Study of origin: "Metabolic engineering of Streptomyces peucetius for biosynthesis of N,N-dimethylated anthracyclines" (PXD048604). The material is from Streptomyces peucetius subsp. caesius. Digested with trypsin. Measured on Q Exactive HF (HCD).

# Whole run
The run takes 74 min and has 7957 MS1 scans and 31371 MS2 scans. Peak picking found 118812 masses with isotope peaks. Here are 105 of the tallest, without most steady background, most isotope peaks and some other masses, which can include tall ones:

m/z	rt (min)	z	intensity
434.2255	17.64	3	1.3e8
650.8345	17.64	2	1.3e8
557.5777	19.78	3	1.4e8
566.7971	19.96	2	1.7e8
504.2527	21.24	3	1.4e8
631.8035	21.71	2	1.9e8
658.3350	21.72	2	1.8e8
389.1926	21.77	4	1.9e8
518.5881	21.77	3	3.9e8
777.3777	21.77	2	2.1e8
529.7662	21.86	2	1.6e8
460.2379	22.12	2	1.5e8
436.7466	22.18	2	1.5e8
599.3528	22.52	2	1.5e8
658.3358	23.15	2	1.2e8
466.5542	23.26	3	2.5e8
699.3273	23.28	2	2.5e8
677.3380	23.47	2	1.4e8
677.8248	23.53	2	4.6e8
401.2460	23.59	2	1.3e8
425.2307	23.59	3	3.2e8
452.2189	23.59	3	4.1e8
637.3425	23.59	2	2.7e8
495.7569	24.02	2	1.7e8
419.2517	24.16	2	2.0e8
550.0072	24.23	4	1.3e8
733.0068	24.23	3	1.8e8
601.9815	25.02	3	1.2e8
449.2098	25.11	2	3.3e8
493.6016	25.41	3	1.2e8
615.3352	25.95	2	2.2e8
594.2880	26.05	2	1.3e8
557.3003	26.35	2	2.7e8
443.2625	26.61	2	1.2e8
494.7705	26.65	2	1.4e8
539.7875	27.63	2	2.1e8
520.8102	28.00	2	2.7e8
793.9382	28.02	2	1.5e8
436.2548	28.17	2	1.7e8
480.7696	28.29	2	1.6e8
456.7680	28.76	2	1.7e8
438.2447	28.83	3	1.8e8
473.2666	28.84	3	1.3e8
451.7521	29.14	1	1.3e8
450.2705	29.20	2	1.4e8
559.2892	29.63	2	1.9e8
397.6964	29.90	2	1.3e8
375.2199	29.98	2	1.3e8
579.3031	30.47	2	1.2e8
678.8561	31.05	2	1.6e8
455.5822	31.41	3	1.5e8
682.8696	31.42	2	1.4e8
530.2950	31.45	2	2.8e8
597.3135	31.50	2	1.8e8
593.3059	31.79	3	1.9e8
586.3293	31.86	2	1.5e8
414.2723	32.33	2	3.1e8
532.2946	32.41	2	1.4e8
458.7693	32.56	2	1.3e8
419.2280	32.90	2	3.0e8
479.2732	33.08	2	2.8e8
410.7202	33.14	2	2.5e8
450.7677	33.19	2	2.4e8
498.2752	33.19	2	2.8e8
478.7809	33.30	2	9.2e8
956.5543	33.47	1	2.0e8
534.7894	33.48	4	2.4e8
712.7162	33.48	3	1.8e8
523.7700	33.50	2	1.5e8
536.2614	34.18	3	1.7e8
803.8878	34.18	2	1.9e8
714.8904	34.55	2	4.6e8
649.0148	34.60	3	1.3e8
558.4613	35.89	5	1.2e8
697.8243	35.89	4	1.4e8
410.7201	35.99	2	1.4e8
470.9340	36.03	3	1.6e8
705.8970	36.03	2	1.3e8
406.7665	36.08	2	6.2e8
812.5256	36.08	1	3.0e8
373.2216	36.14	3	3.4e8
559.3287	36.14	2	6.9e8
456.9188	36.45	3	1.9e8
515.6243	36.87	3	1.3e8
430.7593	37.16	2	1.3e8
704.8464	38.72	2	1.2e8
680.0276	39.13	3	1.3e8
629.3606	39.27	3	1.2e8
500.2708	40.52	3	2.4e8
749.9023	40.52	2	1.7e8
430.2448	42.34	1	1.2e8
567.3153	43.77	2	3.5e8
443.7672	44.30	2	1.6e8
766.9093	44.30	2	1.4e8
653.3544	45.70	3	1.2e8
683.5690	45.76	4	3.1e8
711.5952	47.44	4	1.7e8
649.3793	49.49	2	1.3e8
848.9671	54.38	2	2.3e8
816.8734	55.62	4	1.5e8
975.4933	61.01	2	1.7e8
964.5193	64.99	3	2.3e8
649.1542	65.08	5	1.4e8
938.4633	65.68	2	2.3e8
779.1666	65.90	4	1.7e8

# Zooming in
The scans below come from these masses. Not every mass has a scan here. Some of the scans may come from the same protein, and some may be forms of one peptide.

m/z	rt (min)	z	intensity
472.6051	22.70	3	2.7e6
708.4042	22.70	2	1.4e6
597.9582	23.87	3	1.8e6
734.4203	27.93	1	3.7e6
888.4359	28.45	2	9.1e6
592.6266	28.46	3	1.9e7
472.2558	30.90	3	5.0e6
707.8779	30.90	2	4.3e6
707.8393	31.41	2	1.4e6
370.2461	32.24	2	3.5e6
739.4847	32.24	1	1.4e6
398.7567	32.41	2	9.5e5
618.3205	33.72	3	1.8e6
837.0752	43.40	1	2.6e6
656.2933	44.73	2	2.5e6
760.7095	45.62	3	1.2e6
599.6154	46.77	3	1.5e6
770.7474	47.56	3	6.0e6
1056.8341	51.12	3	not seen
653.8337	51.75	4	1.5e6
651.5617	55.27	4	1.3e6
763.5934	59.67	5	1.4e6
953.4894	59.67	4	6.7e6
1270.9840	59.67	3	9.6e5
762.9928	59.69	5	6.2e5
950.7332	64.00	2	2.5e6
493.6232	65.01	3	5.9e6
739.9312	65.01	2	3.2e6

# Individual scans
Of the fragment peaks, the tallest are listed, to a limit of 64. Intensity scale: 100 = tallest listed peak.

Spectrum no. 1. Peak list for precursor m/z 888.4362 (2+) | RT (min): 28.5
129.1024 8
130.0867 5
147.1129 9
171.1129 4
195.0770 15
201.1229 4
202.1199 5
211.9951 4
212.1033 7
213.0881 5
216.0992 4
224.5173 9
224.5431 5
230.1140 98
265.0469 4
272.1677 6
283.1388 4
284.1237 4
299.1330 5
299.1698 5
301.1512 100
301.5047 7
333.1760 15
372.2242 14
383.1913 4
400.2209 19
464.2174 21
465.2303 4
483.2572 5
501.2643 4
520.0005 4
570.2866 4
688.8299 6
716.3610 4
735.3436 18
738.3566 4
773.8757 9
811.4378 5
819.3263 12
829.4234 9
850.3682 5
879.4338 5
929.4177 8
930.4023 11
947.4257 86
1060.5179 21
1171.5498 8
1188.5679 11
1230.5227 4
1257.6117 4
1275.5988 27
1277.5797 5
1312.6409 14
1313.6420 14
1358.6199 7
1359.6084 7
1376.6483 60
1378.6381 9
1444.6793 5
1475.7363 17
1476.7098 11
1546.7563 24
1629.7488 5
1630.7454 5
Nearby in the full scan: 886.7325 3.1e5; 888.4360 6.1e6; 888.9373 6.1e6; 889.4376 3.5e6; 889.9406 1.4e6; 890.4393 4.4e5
Candidate peptides:
#1 TQAVTSQIPDRDMGEK, very strong
Explained peaks: {"129.10": "y1-H2O", "130.09": "y1-NH3", "147.11": "y1", "171.11": "int(AV)", "201.12": "int(VT)", "202.12": "a2", "212.10": "b2-H2O", "213.09": "b2-NH3", "216.10": "int(SQ)", "230.11": "b2", "283.14": "b3-H2O", "284.12": "b3-NH3", "299.17": "int(QAV)", "301.15": "b3", "333.18": "y3", "372.22": "a4", "383.19": "b4-NH3", "400.22": "b4", "464.22": "y4", "483.26": "b5-H2O", "501.26": "b5", "570.29": "b6-H2O", "688.83": "y12^2+", "716.36": "b7", "735.34": "y6", "738.36": "y13^2+", "773.88": "y14^2+", "811.44": "b8-H2O", "850.37": "y7", "879.43": "precursor-H2O^2+", "929.42": "y8-H2O", "930.40": "y8-NH3", "947.43": "y8", "1060.52": "y9", "1171.55": "y10-NH3", "1188.57": "y10", "1257.61": "y11-H2O", "1275.60": "y11", "1312.64": "b12", "1313.64": "b12 M+1", "1358.62": "y12-H2O", "1359.61": "y12-NH3", "1376.65": "y12", "1475.74": "y13", "1546.76": "y14", "1629.75": "b15", "1630.75": "b15 M+1"}

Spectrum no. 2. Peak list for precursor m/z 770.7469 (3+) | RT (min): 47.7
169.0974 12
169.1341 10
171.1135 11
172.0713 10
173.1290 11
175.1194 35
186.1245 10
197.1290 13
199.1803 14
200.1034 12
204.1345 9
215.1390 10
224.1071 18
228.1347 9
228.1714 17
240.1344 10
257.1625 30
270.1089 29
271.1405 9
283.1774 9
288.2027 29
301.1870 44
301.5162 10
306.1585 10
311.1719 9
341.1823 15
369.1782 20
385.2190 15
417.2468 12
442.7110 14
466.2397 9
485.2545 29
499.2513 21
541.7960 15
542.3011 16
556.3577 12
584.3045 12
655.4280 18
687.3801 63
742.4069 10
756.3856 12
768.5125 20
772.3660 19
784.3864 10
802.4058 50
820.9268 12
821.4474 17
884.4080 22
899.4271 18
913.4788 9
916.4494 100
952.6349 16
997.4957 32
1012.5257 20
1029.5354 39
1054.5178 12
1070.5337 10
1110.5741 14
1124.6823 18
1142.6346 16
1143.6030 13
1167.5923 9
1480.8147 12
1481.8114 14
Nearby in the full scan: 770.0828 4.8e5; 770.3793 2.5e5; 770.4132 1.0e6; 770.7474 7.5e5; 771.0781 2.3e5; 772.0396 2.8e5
Candidate peptides:
#1 GGGIGAAALC[Carbamidomethyl]GGGGQGDALIVRVPGK selected as M+2, strong
Explained peaks: {"172.07": "b3", "186.12": "y2-H2O", "204.13": "y2", "283.18": "y3-H2O", "301.19": "y3", "466.24": "b7-H2O", "556.36": "y5", "655.43": "y6", "768.51": "y7", "820.93": "y17^2+", "952.63": "y9", "1012.53": "y22^2+", "1124.68": "y11", "1480.81": "y16", "1481.81": "y16 M+1"}
Apparently also in the isolation window: GLPGDVSKGDQILINDGNVELR (3+), giving b2 171.11, y1 175.12, y2 288.20, y3 417.25, y6 687.38, y7 802.41, y8 916.45, y9 1029.54, b11 1054.52

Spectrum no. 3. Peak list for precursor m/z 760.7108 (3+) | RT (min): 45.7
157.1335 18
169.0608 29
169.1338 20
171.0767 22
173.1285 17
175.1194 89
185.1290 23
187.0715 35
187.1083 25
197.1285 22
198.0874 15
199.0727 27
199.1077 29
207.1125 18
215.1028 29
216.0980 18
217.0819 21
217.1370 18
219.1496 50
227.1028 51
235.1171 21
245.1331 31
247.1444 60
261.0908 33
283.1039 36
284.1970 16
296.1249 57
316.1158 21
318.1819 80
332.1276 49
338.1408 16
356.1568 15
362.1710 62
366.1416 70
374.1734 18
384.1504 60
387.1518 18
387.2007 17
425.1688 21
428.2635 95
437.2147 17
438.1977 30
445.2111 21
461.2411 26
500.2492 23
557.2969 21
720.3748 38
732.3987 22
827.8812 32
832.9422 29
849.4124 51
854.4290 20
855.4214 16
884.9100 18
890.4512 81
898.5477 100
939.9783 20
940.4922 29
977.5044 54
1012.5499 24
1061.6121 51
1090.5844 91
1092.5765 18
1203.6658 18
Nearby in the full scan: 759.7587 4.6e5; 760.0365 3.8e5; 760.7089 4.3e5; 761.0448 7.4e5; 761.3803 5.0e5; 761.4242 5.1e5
Candidate peptides:
#1 EGNTVDGSGPYILKEYEPGVR, very strong
Explained peaks: {"169.06": "b2-H2O", "175.12": "y1", "187.07": "b2", "283.10": "b3-H2O", "384.15": "b4-H2O", "428.26": "y4", "557.30": "y5", "720.37": "y6", "732.40": "y12^2+", "832.94": "y15^2+", "849.41": "y7", "890.45": "y16^2+", "939.98": "y17^2+", "977.50": "y8", "1090.58": "y9", "1203.67": "y10"}

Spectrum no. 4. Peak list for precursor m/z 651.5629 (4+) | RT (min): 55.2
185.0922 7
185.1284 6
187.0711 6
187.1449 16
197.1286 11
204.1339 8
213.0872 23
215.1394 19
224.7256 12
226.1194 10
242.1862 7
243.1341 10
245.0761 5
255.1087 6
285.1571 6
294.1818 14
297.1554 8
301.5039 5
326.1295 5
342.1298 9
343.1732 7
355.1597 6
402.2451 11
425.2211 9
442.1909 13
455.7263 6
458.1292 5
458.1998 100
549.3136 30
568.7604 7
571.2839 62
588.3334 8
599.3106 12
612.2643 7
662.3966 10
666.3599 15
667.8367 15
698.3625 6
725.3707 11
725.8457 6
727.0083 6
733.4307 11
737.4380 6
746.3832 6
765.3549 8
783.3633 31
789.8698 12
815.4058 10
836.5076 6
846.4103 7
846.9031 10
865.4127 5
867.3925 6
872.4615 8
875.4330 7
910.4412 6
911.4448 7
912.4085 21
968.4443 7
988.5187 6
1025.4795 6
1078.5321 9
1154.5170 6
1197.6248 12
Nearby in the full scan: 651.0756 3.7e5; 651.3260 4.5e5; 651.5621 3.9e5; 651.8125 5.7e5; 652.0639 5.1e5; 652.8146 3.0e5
Candidate peptides:
#1 DRADIPDELEDHLRYPQDMFK, very strong
Explained peaks: {"185.09": "int(PD-CO)", "187.07": "int(AD)", "213.09": "int(PD)", "215.14": "int(EL-CO)", "226.12": "int(PQ)", "243.13": "int(EL)", "245.08": "int(DE)", "255.11": "b2-NH3", "294.18": "y2", "342.13": "int(PDE)", "343.17": "b3", "425.22": "y3", "458.20": "b4", "568.76": "b10-H2O^2+", "571.28": "b5", "599.31": "y9^2+", "667.84": "y10^2+", "727.01": "b18^3+", "765.35": "y6", "783.36": "b7", "789.87": "y12^2+", "846.41": "y13^2+", "912.41": "b8", "1025.48": "b9", "1154.52": "b10", "1197.62": "y9"}

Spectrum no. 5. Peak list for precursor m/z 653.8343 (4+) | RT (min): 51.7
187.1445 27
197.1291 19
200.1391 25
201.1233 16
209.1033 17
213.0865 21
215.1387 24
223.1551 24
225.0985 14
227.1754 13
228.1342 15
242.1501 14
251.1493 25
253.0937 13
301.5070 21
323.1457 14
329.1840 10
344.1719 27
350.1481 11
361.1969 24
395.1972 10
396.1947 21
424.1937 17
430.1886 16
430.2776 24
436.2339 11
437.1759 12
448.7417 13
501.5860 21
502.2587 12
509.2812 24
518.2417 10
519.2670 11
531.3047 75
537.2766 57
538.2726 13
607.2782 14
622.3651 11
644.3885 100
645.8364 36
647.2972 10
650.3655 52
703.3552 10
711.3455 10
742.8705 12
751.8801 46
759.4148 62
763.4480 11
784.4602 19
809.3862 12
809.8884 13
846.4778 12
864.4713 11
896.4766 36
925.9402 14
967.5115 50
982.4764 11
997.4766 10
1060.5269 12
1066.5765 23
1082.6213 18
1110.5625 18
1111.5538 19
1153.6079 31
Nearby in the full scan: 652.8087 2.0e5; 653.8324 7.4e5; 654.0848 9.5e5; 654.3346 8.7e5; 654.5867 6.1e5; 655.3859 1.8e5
Candidate peptides: not identified

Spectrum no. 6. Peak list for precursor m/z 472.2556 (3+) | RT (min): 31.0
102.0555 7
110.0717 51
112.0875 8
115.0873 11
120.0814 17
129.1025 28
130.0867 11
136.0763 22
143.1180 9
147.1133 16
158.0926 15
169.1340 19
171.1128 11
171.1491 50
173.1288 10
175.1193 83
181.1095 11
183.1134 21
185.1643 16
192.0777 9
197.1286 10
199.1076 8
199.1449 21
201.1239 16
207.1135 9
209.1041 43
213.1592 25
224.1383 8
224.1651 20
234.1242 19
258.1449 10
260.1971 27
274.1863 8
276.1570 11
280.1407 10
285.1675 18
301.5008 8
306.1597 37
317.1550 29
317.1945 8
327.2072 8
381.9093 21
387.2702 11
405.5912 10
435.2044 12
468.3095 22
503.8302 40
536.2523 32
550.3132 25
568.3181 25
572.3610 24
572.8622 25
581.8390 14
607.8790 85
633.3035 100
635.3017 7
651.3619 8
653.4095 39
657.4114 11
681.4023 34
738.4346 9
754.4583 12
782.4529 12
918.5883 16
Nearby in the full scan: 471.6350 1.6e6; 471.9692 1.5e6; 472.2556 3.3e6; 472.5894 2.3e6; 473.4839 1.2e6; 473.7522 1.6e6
Candidate peptides:
#1 AGRPVSLTPTEMR, very strong
Protein: Response regulator transcription factor (OGH68_20605, A0ABY6ICE2)
Explained peaks: {"102.06": "E immonium", "112.09": "R-NH3 immonium", "158.09": "y1-NH3", "175.12": "y1", "285.17": "b3", "306.16": "y2", "317.16": "y5^2+", "435.20": "y3", "536.25": "y4", "550.31": "b6-H2O", "568.32": "b6", "633.30": "y5", "653.41": "a7", "681.40": "b7", "754.46": "a8", "782.45": "b8"}

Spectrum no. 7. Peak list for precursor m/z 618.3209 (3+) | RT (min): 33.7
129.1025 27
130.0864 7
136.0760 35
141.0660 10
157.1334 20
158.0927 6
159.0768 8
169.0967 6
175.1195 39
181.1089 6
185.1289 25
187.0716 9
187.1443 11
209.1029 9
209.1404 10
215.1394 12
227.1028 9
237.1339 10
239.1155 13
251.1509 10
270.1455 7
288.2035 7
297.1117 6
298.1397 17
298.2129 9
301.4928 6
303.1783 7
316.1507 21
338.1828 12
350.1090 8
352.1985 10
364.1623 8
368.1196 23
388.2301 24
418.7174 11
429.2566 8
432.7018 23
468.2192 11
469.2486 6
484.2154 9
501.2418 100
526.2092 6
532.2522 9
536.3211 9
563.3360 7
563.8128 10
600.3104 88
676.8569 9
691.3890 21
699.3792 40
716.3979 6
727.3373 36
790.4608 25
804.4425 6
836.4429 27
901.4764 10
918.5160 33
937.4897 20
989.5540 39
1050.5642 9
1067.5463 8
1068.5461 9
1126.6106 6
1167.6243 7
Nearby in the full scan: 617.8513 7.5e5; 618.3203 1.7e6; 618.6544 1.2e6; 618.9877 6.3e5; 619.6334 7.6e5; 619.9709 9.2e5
Candidate peptides:
#1 RTGADPEHAQVQQFLR, very strong
Explained peaks: {"158.09": "b3^2+", "175.12": "y1", "288.20": "y2", "364.16": "int(PEH)", "432.70": "b8^2+", "468.22": "b9^2+", "484.22": "b5-NH3", "501.24": "b5", "532.25": "b10^2+", "563.34": "y4", "563.81": "y9^2+", "676.86": "y11^2+", "691.39": "y5", "727.34": "b7", "790.46": "y6", "918.52": "y7", "989.55": "y8", "1126.61": "y9"}

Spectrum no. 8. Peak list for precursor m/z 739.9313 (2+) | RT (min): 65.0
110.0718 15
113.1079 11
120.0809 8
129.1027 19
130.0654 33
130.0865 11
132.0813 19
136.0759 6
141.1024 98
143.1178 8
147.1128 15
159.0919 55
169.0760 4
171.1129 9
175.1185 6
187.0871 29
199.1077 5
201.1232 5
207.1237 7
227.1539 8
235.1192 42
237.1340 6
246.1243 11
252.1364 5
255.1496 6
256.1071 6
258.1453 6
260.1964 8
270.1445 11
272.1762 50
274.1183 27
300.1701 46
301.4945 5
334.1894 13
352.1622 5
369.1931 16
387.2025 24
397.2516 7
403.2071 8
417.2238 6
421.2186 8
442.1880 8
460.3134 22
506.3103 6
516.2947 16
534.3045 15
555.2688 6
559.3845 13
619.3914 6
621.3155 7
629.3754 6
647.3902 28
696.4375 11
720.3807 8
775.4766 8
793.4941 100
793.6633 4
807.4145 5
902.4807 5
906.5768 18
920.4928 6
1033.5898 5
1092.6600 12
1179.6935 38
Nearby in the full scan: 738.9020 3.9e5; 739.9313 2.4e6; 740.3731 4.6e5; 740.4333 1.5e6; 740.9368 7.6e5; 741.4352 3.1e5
Candidate peptides:
#1 LWSWLPHVSLLK, very strong
Explained peaks: {"110.07": "H immonium", "129.10": "y1-H2O", "130.09": "y1-NH3", "147.11": "y1", "159.09": "W immonium", "201.12": "int(SL)", "207.12": "int(PH-CO)", "235.12": "int(PH)", "237.13": "int(HV)", "246.12": "int(WS-CO)", "256.11": "int(WS-H2O)", "260.20": "y2", "272.18": "a2", "274.12": "int(WS)", "300.17": "b2", "334.19": "int(PHV)", "369.19": "b3-H2O", "387.20": "b3", "397.25": "y7^2+", "421.22": "int(PHVS)", "460.31": "y4", "534.30": "int(PHVSL)", "555.27": "b4-H2O", "559.38": "y5", "647.39": "int(PHVSLL)", "696.44": "y6", "775.48": "y7-H2O", "793.49": "y7", "902.48": "b7-H2O", "906.58": "y8", "920.49": "b7", "1092.66": "y9", "1179.69": "y10"}

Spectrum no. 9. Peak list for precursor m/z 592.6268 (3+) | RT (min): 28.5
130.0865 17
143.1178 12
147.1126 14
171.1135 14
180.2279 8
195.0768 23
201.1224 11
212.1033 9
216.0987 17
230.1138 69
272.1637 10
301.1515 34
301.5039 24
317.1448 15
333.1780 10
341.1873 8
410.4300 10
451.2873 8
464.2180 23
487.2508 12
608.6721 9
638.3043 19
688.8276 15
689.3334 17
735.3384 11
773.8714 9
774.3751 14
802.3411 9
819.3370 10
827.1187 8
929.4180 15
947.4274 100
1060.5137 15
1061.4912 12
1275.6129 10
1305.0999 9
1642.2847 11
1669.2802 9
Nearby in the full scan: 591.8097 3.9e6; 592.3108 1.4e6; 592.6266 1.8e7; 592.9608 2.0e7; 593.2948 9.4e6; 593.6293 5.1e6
Same neutral mass as scan 1, in a different charge state and at about the same time. The peaks in common include that scan's y3, y4, y6, y8, y9, y11, y12^2+ and y14^2+.
Candidate peptides:
#1 TQAVTSQIPDRDMGEK, very strong
Explained peaks: {"130.09": "y1-NH3", "143.12": "int(AV-CO)", "147.11": "y1", "171.11": "int(AV)", "201.12": "int(VT)", "212.10": "b2-H2O", "216.10": "int(SQ)", "230.11": "b2", "301.15": "b3", "317.14": "int(TSQ)", "333.18": "y3", "464.22": "y4", "638.30": "y11^2+", "688.83": "y12^2+", "689.33": "y12^2+ M+1", "735.34": "y6", "773.87": "y14^2+", "774.38": "y14^2+ M+1", "929.42": "y8-H2O", "947.43": "y8", "1060.51": "y9", "1275.61": "y11"}

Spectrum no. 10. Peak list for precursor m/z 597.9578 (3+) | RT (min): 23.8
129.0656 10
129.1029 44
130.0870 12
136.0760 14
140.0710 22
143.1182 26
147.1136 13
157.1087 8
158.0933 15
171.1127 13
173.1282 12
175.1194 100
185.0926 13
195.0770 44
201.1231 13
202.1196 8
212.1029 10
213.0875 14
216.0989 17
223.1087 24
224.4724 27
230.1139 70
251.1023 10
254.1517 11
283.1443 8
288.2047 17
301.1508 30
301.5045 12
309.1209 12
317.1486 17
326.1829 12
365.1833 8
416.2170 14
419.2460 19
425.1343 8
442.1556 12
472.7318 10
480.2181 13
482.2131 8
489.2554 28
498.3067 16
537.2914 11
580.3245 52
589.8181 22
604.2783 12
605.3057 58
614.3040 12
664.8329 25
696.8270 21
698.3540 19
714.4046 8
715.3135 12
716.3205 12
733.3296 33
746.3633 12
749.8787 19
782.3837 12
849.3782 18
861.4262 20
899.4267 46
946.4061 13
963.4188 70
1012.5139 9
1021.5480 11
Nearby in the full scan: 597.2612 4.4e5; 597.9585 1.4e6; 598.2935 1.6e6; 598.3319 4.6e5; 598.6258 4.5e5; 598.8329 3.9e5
Compared with scan 9, this peptide measures about 15.99 Da heavier. Shared peaks include that scan's b2, b3 and y1. Moved by the same mass, divided by the ion's charge: that scan's y4 to 480.22, y8 to 963.42, y12^2+ to 696.83.
Candidate peptides:
#1 TQAVTSQIPDRDM[Oxidation]GEK, strong
Explained peaks: {"129.10": "y1-H2O", "130.09": "y1-NH3", "147.11": "y1", "202.12": "a2", "212.10": "b2-H2O", "213.09": "b2-NH3", "230.11": "b2", "283.14": "b3-H2O", "301.15": "b3", "317.15": "int(TSQ)", "416.22": "y4-CH4SO", "480.22": "y4", "482.21": "y8^2+", "696.83": "y12^2+", "698.35": "b7-H2O", "733.33": "y6-H2O", "746.36": "y13^2+", "899.43": "y8-CH4SO", "946.41": "y8-NH3", "963.42": "y8", "1012.51": "y9-CH4SO"}

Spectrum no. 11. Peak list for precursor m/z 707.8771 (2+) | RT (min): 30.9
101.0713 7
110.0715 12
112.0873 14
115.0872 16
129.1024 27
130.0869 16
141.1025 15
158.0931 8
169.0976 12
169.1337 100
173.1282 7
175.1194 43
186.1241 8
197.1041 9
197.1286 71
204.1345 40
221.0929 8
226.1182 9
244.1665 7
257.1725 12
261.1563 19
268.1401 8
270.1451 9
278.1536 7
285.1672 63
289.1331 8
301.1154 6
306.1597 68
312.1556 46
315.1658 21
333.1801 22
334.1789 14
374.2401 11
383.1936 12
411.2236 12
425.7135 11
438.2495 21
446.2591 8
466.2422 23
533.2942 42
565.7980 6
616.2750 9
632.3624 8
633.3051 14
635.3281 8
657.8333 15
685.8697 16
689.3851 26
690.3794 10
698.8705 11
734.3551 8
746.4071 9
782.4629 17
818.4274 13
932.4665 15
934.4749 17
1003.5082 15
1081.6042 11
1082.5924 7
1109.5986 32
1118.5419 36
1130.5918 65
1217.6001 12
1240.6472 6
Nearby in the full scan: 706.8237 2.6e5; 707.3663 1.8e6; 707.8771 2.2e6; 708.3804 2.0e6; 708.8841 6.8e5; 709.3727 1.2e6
The same neutral mass as scan 6, at another charge and at about the same time. Shared peaks include that scan's b3, b8, y1, y2 and y5.
Candidate peptides:
#1 AGRPVSLTPTEMR, very strong
Protein: Response regulator transcription factor (OGH68_20605, A0ABY6ICE2)
Explained peaks: {"101.07": "a2", "112.09": "R-NH3 immonium", "158.09": "y1-NH3", "175.12": "y1", "257.17": "a3", "268.14": "b3-NH3", "285.17": "b3", "289.13": "y2-NH3", "306.16": "y2", "565.80": "y10^2+", "616.28": "y5-NH3", "633.31": "y5", "635.33": "y11-NH3^2+", "698.87": "precursor-H2O^2+", "734.36": "y6", "782.46": "b8", "934.47": "y8", "1081.60": "a11", "1109.60": "b11", "1130.59": "y10", "1240.65": "b12"}

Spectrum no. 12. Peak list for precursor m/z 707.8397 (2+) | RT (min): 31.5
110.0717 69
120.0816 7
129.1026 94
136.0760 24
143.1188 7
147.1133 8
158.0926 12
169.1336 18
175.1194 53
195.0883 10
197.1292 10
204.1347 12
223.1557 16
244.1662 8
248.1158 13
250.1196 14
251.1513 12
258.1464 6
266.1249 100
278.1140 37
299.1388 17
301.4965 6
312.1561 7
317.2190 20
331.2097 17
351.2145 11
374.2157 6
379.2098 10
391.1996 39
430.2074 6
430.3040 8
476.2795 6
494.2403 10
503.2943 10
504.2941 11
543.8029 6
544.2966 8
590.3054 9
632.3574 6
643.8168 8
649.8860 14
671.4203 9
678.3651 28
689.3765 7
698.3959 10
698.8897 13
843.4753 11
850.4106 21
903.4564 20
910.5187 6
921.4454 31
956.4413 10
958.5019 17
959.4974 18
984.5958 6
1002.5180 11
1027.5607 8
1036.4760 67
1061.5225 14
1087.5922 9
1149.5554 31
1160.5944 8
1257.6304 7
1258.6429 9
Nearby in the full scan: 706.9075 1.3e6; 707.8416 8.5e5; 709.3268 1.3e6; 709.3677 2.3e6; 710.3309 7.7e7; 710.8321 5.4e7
Candidate peptides:
#1 AGHIDAGDMSLATR, very strong
Explained peaks: {"110.07": "H immonium", "158.09": "y1-NH3", "175.12": "y1", "248.12": "b3-H2O", "266.12": "b3", "351.21": "a4", "379.21": "b4", "494.24": "b5", "643.82": "y12^2+", "678.37": "y6", "850.41": "y8", "921.45": "y9", "1036.48": "y10", "1149.56": "y11"}

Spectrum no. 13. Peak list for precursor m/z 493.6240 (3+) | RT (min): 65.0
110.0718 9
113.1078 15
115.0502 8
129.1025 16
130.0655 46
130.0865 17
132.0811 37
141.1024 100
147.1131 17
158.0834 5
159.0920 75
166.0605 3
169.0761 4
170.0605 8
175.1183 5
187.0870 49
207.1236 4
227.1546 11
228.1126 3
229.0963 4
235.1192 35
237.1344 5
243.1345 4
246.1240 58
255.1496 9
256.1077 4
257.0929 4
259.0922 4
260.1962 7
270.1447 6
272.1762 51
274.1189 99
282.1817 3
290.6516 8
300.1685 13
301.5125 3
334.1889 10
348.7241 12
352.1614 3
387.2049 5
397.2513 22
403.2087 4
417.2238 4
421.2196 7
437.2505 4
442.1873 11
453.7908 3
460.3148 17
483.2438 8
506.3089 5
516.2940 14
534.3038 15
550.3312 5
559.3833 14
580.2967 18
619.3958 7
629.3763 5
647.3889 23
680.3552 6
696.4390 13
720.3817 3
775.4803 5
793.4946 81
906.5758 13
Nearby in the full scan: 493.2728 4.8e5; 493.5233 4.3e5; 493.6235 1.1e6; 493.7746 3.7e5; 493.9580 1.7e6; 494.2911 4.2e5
Same neutral mass as scan 8, in a different charge state and at about the same time. Recurring here: scan 8's y1, y2, y4, y5, y6, y7, y7^2+ and y8.
Candidate peptides:
#1 LWSWLPHVSLLK, very strong
Explained peaks: {"110.07": "H immonium", "129.10": "y1-H2O", "130.09": "y1-NH3", "147.11": "y1", "159.09": "W immonium", "260.20": "y2", "272.18": "a2", "300.17": "b2", "334.19": "int(PHV)", "348.72": "y6^2+", "387.20": "b3", "397.25": "y7^2+", "421.22": "int(PHVS)", "437.25": "int(HVSL)", "453.79": "y8^2+", "460.31": "y4", "534.30": "int(PHVSL)", "559.38": "y5", "647.39": "int(PHVSLL)", "696.44": "y6", "775.48": "y7-H2O", "793.49": "y7", "906.58": "y8"}

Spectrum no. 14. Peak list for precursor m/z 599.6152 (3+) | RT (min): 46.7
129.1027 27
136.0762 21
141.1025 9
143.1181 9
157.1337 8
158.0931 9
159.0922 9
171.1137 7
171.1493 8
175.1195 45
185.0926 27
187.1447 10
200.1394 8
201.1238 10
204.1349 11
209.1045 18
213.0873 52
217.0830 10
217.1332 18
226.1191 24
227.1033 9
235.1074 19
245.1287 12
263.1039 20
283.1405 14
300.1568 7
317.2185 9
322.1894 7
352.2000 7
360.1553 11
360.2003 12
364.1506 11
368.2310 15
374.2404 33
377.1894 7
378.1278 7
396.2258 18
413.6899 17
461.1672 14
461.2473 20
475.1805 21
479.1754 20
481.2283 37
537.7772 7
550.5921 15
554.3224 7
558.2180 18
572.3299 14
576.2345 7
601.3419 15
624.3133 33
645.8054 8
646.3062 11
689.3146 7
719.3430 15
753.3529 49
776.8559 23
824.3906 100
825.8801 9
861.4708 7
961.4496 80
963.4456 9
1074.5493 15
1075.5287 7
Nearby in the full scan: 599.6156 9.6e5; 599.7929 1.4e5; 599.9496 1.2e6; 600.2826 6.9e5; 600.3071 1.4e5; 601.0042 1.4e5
Candidate peptides:
#1 FPDFDTIHAEYTGQR, very strong
Explained peaks: {"136.08": "Y immonium", "158.09": "y1-NH3", "175.12": "y1", "185.09": "int(PD-CO)", "209.10": "int(HA)", "213.09": "int(PD)", "217.08": "int(DT)", "217.13": "a2", "235.11": "int(DF-CO)", "245.13": "b2", "263.10": "int(DF)", "322.19": "int(IHA)", "352.20": "int(TIH)", "360.16": "b3", "360.20": "y3", "364.15": "int(FDT)", "378.13": "int(DFD)", "461.25": "y4", "475.18": "int(PDFD)", "479.18": "int(DFDT)", "481.23": "y8^2+", "550.59": "y14^3+", "576.23": "int(PDFDT)", "624.31": "y5", "645.81": "y11^2+", "646.31": "y11^2+ M+1", "689.31": "int(PDFDTI)", "719.34": "y12^2+", "753.35": "y6", "776.86": "y13^2+", "824.39": "y7", "961.45": "y8"}

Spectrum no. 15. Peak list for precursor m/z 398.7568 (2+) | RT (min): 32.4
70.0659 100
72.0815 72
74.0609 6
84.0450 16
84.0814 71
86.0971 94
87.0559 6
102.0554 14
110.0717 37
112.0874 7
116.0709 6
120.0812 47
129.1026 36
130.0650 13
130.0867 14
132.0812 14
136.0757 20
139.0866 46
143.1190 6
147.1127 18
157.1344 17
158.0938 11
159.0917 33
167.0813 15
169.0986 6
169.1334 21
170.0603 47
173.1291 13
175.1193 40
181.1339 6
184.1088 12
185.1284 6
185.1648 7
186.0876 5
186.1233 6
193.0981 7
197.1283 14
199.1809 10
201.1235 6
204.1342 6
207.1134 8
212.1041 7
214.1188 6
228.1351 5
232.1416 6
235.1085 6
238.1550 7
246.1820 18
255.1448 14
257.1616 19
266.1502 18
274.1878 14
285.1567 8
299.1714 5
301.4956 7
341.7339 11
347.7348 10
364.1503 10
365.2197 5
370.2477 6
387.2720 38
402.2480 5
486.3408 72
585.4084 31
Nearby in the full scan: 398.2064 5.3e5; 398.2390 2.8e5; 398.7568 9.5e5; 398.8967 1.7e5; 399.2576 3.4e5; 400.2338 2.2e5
Candidate peptides:
#1 [Carbamidomethyl]-GPVVLVR, strong
Explained peaks: {"70.07": "P immonium", "72.08": "V immonium", "86.10": "L/I immonium", "87.06": "a1", "112.09": "R-NH3 immonium", "158.09": "y1-NH3", "169.13": "int(PV-CO)", "175.12": "y1", "184.11": "a2", "197.13": "int(PV)", "212.10": "b2", "257.16": "y2-NH3", "274.19": "y2", "341.73": "y6^2+", "370.25": "y3-NH3", "387.27": "y3", "486.34": "y4", "585.41": "y5"}

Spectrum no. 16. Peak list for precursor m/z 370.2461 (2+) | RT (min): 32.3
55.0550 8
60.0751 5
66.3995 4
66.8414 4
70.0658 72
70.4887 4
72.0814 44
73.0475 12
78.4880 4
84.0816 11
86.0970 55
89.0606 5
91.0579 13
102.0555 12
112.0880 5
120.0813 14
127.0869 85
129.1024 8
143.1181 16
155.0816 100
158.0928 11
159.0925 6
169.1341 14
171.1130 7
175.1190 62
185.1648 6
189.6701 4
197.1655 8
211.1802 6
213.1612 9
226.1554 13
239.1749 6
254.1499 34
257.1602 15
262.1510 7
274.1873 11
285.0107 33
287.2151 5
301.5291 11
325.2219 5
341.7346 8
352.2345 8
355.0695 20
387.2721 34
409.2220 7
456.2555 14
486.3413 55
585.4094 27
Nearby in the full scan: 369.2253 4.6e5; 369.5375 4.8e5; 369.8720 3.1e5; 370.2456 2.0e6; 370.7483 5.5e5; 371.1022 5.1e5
Compared with scan 15, this peptide measures about 57.02 Da lighter. The peaks in common include scan 15's y1, y2, y3, y4, y5 and y6^2+. Moved by the same mass: that scan's b2 to 155.08.
Candidate peptides:
#1 GPVVLVR, very strong
Explained peaks: {"70.07": "P immonium", "72.08": "V immonium", "86.10": "L/I immonium", "112.09": "R-NH3 immonium", "127.09": "a2", "155.08": "b2", "158.09": "y1-NH3", "175.12": "y1", "185.16": "int(VL-CO)", "213.16": "int(VL)", "226.16": "a3", "254.15": "b3", "257.16": "y2-NH3", "274.19": "y2", "341.73": "y6^2+", "387.27": "y3", "486.34": "y4", "585.41": "y5"}

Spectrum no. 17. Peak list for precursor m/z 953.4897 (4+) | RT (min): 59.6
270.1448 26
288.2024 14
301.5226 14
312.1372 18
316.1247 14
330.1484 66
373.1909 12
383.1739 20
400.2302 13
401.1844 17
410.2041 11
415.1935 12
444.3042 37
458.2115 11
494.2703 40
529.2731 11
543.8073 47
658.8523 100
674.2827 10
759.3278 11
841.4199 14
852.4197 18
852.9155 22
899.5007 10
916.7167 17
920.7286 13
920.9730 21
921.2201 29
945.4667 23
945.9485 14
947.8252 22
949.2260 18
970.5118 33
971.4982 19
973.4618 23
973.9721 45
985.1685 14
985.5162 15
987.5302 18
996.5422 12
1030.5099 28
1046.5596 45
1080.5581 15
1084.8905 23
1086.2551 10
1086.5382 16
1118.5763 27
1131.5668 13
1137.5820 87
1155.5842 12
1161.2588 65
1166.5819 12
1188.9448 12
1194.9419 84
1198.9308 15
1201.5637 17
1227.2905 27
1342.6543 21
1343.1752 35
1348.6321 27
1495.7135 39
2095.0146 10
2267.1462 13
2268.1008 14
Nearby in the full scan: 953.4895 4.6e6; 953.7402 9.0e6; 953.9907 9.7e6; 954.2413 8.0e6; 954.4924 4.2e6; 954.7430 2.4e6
Candidate peptides:
#1 MPTAGTDALLRPGAQATVIGWGNTDTEVPSFPDRLR, very strong
Explained peaks: {"270.14": "int(PTA)", "288.20": "y2", "312.14": "b3-H2O", "330.15": "b3", "373.19": "a4", "383.17": "b4-H2O", "401.18": "b4", "444.30": "y3", "458.21": "b5", "494.27": "y8^2+", "543.81": "y9^2+", "658.85": "y11^2+", "674.28": "b7", "852.42": "y15^2+", "852.92": "y15^2+ M+1", "920.73": "y35^4+", "920.97": "y35^4+ M+1", "921.22": "y35^4+ M+2", "945.47": "y16^2+", "949.23": "precursor-NH3^4+", "970.51": "y8-NH3", "971.50": "b10", "973.97": "y17^2+", "985.17": "y27^3+", "987.53": "y8", "1030.51": "y18^2+", "1046.56": "y29^3+", "1084.89": "y30^3+", "1118.58": "y31^3+", "1131.57": "b23-NH3^2+", "1137.58": "y32^3+", "1161.26": "y33^3+", "1194.94": "y34^3+", "1227.29": "y35^3+", "1342.65": "y25^2+", "1495.71": "b30-H2O^2+"}

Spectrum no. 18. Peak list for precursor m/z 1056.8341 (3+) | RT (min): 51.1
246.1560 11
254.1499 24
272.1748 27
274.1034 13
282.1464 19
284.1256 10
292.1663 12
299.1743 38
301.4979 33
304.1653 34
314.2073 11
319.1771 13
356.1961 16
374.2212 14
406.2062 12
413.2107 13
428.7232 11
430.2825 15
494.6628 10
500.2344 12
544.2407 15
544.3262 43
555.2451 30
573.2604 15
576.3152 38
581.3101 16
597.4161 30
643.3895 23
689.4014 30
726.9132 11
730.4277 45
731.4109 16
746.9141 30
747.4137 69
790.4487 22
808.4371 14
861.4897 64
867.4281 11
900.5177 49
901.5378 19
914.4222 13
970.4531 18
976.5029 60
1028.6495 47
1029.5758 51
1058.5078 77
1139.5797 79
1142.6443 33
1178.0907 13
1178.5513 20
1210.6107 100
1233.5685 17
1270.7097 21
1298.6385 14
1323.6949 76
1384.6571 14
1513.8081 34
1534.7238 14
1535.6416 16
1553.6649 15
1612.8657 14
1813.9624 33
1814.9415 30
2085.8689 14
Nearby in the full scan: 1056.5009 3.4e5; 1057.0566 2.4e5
Candidate peptides:
#1 EAVSDALQAHDEN[Deamidated]GDYKLAYDATLGLSGSR selected as M+1, strong
Explained peaks: {"274.10": "int(SDA)", "282.15": "b3-H2O", "319.18": "y3", "406.21": "y4", "555.25": "b6-H2O", "573.26": "b6", "576.32": "y6", "689.40": "y7", "790.45": "y8", "861.49": "y9", "867.43": "b9-H2O", "970.45": "b18-H2O^2+", "976.50": "y10", "1139.58": "y11", "1210.61": "y12", "1323.69": "y13", "1535.64": "b15-H2O", "1553.66": "b15"}

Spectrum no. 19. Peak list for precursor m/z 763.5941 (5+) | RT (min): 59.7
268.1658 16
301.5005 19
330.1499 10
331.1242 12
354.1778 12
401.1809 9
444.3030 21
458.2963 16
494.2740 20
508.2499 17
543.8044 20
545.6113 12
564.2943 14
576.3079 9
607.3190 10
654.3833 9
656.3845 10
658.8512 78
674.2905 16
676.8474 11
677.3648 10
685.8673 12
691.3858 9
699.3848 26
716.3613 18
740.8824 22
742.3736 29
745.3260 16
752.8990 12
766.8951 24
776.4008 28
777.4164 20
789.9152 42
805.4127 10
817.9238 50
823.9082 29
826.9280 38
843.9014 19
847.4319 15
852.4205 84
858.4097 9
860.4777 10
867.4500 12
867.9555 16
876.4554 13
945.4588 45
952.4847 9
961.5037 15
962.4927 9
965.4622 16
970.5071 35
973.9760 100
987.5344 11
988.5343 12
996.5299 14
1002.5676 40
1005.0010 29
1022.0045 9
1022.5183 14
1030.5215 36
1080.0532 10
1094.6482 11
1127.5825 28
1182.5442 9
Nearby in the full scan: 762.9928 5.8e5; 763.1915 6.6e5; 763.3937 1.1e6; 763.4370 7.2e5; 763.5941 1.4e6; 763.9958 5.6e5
Candidate peptides:
#1 MPTAGTDALLRPGAQATVIGWGNTDTEVPSFPDRLR selected as M+3, very strong
Explained peaks: {"330.15": "b3", "331.12": "int(NTD)", "354.18": "int(PGAQ)", "401.18": "b4", "444.30": "y3", "494.27": "y8^2+", "543.80": "y9^2+", "564.29": "b11^2+", "656.38": "y5", "658.85": "y11^2+", "674.29": "b7", "676.85": "b14^2+", "716.36": "y12^2+", "740.88": "b15^2+", "745.33": "b8", "766.90": "y13^2+", "776.40": "b16^2+", "817.92": "b17-H2O^2+", "823.91": "y14^2+", "826.93": "b17^2+", "843.90": "y15-NH3^2+", "852.42": "y15^2+", "858.41": "b9", "867.45": "b18-H2O^2+", "867.96": "b18-NH3^2+", "876.46": "b18^2+", "945.46": "y16^2+", "961.50": "b20^2+", "965.46": "y17-NH3^2+", "970.51": "y8-NH3", "973.98": "y17^2+", "987.53": "y8", "988.53": "y8 M+1", "1022.00": "y18-NH3^2+", "1030.52": "y18^2+", "1080.05": "y19^2+", "1127.58": "b11"}

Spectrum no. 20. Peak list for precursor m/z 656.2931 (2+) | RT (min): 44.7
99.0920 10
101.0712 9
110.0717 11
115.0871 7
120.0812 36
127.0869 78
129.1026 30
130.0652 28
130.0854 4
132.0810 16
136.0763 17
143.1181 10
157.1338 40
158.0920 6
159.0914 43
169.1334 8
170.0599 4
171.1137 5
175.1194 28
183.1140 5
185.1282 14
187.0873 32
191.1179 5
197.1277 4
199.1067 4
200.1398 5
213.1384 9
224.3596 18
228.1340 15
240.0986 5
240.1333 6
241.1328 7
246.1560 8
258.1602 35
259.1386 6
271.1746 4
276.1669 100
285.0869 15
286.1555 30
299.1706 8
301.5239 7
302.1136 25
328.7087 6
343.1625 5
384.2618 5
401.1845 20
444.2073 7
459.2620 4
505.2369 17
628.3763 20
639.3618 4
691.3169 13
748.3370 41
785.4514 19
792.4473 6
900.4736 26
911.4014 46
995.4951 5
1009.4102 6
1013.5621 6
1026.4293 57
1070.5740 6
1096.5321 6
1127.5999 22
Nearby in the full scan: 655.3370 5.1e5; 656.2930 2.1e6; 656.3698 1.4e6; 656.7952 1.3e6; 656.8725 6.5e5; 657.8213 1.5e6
Candidate peptides:
#1 VWDYGWGGDTR, very strong
Protein: Response regulator transcription factor (OGH68_20605, A0ABY6ICE2)
Explained peaks: {"136.08": "Y immonium", "158.09": "y1-NH3", "159.09": "W immonium", "175.12": "y1", "258.16": "a2", "259.14": "y2-NH3", "276.17": "y2", "286.16": "b2", "302.11": "int(WD)", "401.18": "b3", "505.24": "y5", "691.32": "y6", "748.34": "y7", "911.40": "y8", "1009.41": "y9-NH3", "1026.43": "y9"}
Apparently also in the isolation window: ALGGLDEPTLVAR (2+), giving b2 185.13, y2 246.16, b4 299.17, y7 785.45, y8 900.47, y9 1013.56, y11 1127.60

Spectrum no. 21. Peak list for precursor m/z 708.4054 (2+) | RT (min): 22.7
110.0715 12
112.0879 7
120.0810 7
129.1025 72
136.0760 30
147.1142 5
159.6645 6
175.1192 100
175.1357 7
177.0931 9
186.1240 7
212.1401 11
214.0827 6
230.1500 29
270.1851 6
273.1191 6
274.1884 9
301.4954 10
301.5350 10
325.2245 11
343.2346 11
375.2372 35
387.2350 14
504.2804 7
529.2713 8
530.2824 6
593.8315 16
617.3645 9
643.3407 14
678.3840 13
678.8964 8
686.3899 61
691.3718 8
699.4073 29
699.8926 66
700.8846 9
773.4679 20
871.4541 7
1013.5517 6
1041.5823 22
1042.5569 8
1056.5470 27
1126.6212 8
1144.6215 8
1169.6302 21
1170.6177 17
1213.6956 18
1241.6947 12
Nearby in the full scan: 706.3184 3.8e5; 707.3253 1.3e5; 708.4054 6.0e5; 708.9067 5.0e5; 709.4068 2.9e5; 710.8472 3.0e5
Candidate peptides:
#1 TKIGQDRIETVR, very strong
Protein: Response regulator transcription factor (OGH68_20605, A0ABY6ICE2)
Explained peaks: {"112.09": "R-NH3 immonium", "175.12": "y1", "212.14": "b2-H2O", "230.15": "b2", "274.19": "y2", "325.22": "b3-H2O", "343.23": "b3", "375.24": "y3", "387.24": "y6^2+", "504.28": "y4", "593.83": "y10^2+", "617.36": "y5", "643.34": "b6", "699.41": "precursor-H2O^2+", "699.89": "precursor-NH3^2+", "773.47": "y6", "871.45": "y7-NH3", "1041.58": "b9", "1056.55": "y9-NH3", "1169.63": "y10-NH3", "1213.70": "a11", "1241.69": "b11"}

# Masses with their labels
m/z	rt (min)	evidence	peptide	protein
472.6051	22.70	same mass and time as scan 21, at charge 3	TKIGQDRIETVR	Response regulator transcription factor (A0ABY6ICE2)
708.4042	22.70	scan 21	TKIGQDRIETVR	Response regulator transcription factor (A0ABY6ICE2)
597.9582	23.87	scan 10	TQAVTSQIPDRDM[Oxidation]GEK	-
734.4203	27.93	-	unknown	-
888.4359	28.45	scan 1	TQAVTSQIPDRDMGEK	-
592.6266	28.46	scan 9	TQAVTSQIPDRDMGEK	-
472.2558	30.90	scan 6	AGRPVSLTPTEMR	Response regulator transcription factor (A0ABY6ICE2)
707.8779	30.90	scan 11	AGRPVSLTPTEMR	Response regulator transcription factor (A0ABY6ICE2)
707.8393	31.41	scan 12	AGHIDAGDMSLATR	-
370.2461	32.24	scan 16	GPVVLVR	-
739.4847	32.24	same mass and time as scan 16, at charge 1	GPVVLVR	-
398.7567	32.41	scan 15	[Carbamidomethyl]-GPVVLVR	-
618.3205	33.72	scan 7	RTGADPEHAQVQQFLR	-
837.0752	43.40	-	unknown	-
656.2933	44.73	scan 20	VWDYGWGGDTR	Response regulator transcription factor (A0ABY6ICE2)
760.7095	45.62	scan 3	EGNTVDGSGPYILKEYEPGVR	-
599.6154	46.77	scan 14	FPDFDTIHAEYTGQR	-
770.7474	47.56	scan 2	GGGIGAAALC[Carbamidomethyl]GGGGQGDALIVRVPGK selected as M+2	-
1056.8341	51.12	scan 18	EAVSDALQAHDEN[Deamidated]GDYKLAYDATLGLSGSR selected as M+1	-
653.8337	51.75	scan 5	unknown	-
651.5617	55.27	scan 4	DRADIPDELEDHLRYPQDMFK	-
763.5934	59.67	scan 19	MPTAGTDALLRPGAQATVIGWGNTDTEVPSFPDRLR selected as M+3	-
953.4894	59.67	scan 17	MPTAGTDALLRPGAQATVIGWGNTDTEVPSFPDRLR	-
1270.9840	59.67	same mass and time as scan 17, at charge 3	MPTAGTDALLRPGAQATVIGWGNTDTEVPSFPDRLR	-
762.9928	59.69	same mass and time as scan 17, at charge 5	MPTAGTDALLRPGAQATVIGWGNTDTEVPSFPDRLR	-
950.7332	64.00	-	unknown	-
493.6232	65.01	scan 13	LWSWLPHVSLLK	-
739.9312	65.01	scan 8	LWSWLPHVSLLK	-

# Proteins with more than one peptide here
- Scans 6, 11, 20 and 21: 3 peptides of Response regulator transcription factor (OGH68_20605, A0ABY6ICE2). These scans cover residues 160-172, 194-204 and 215-226 of its 234 residues.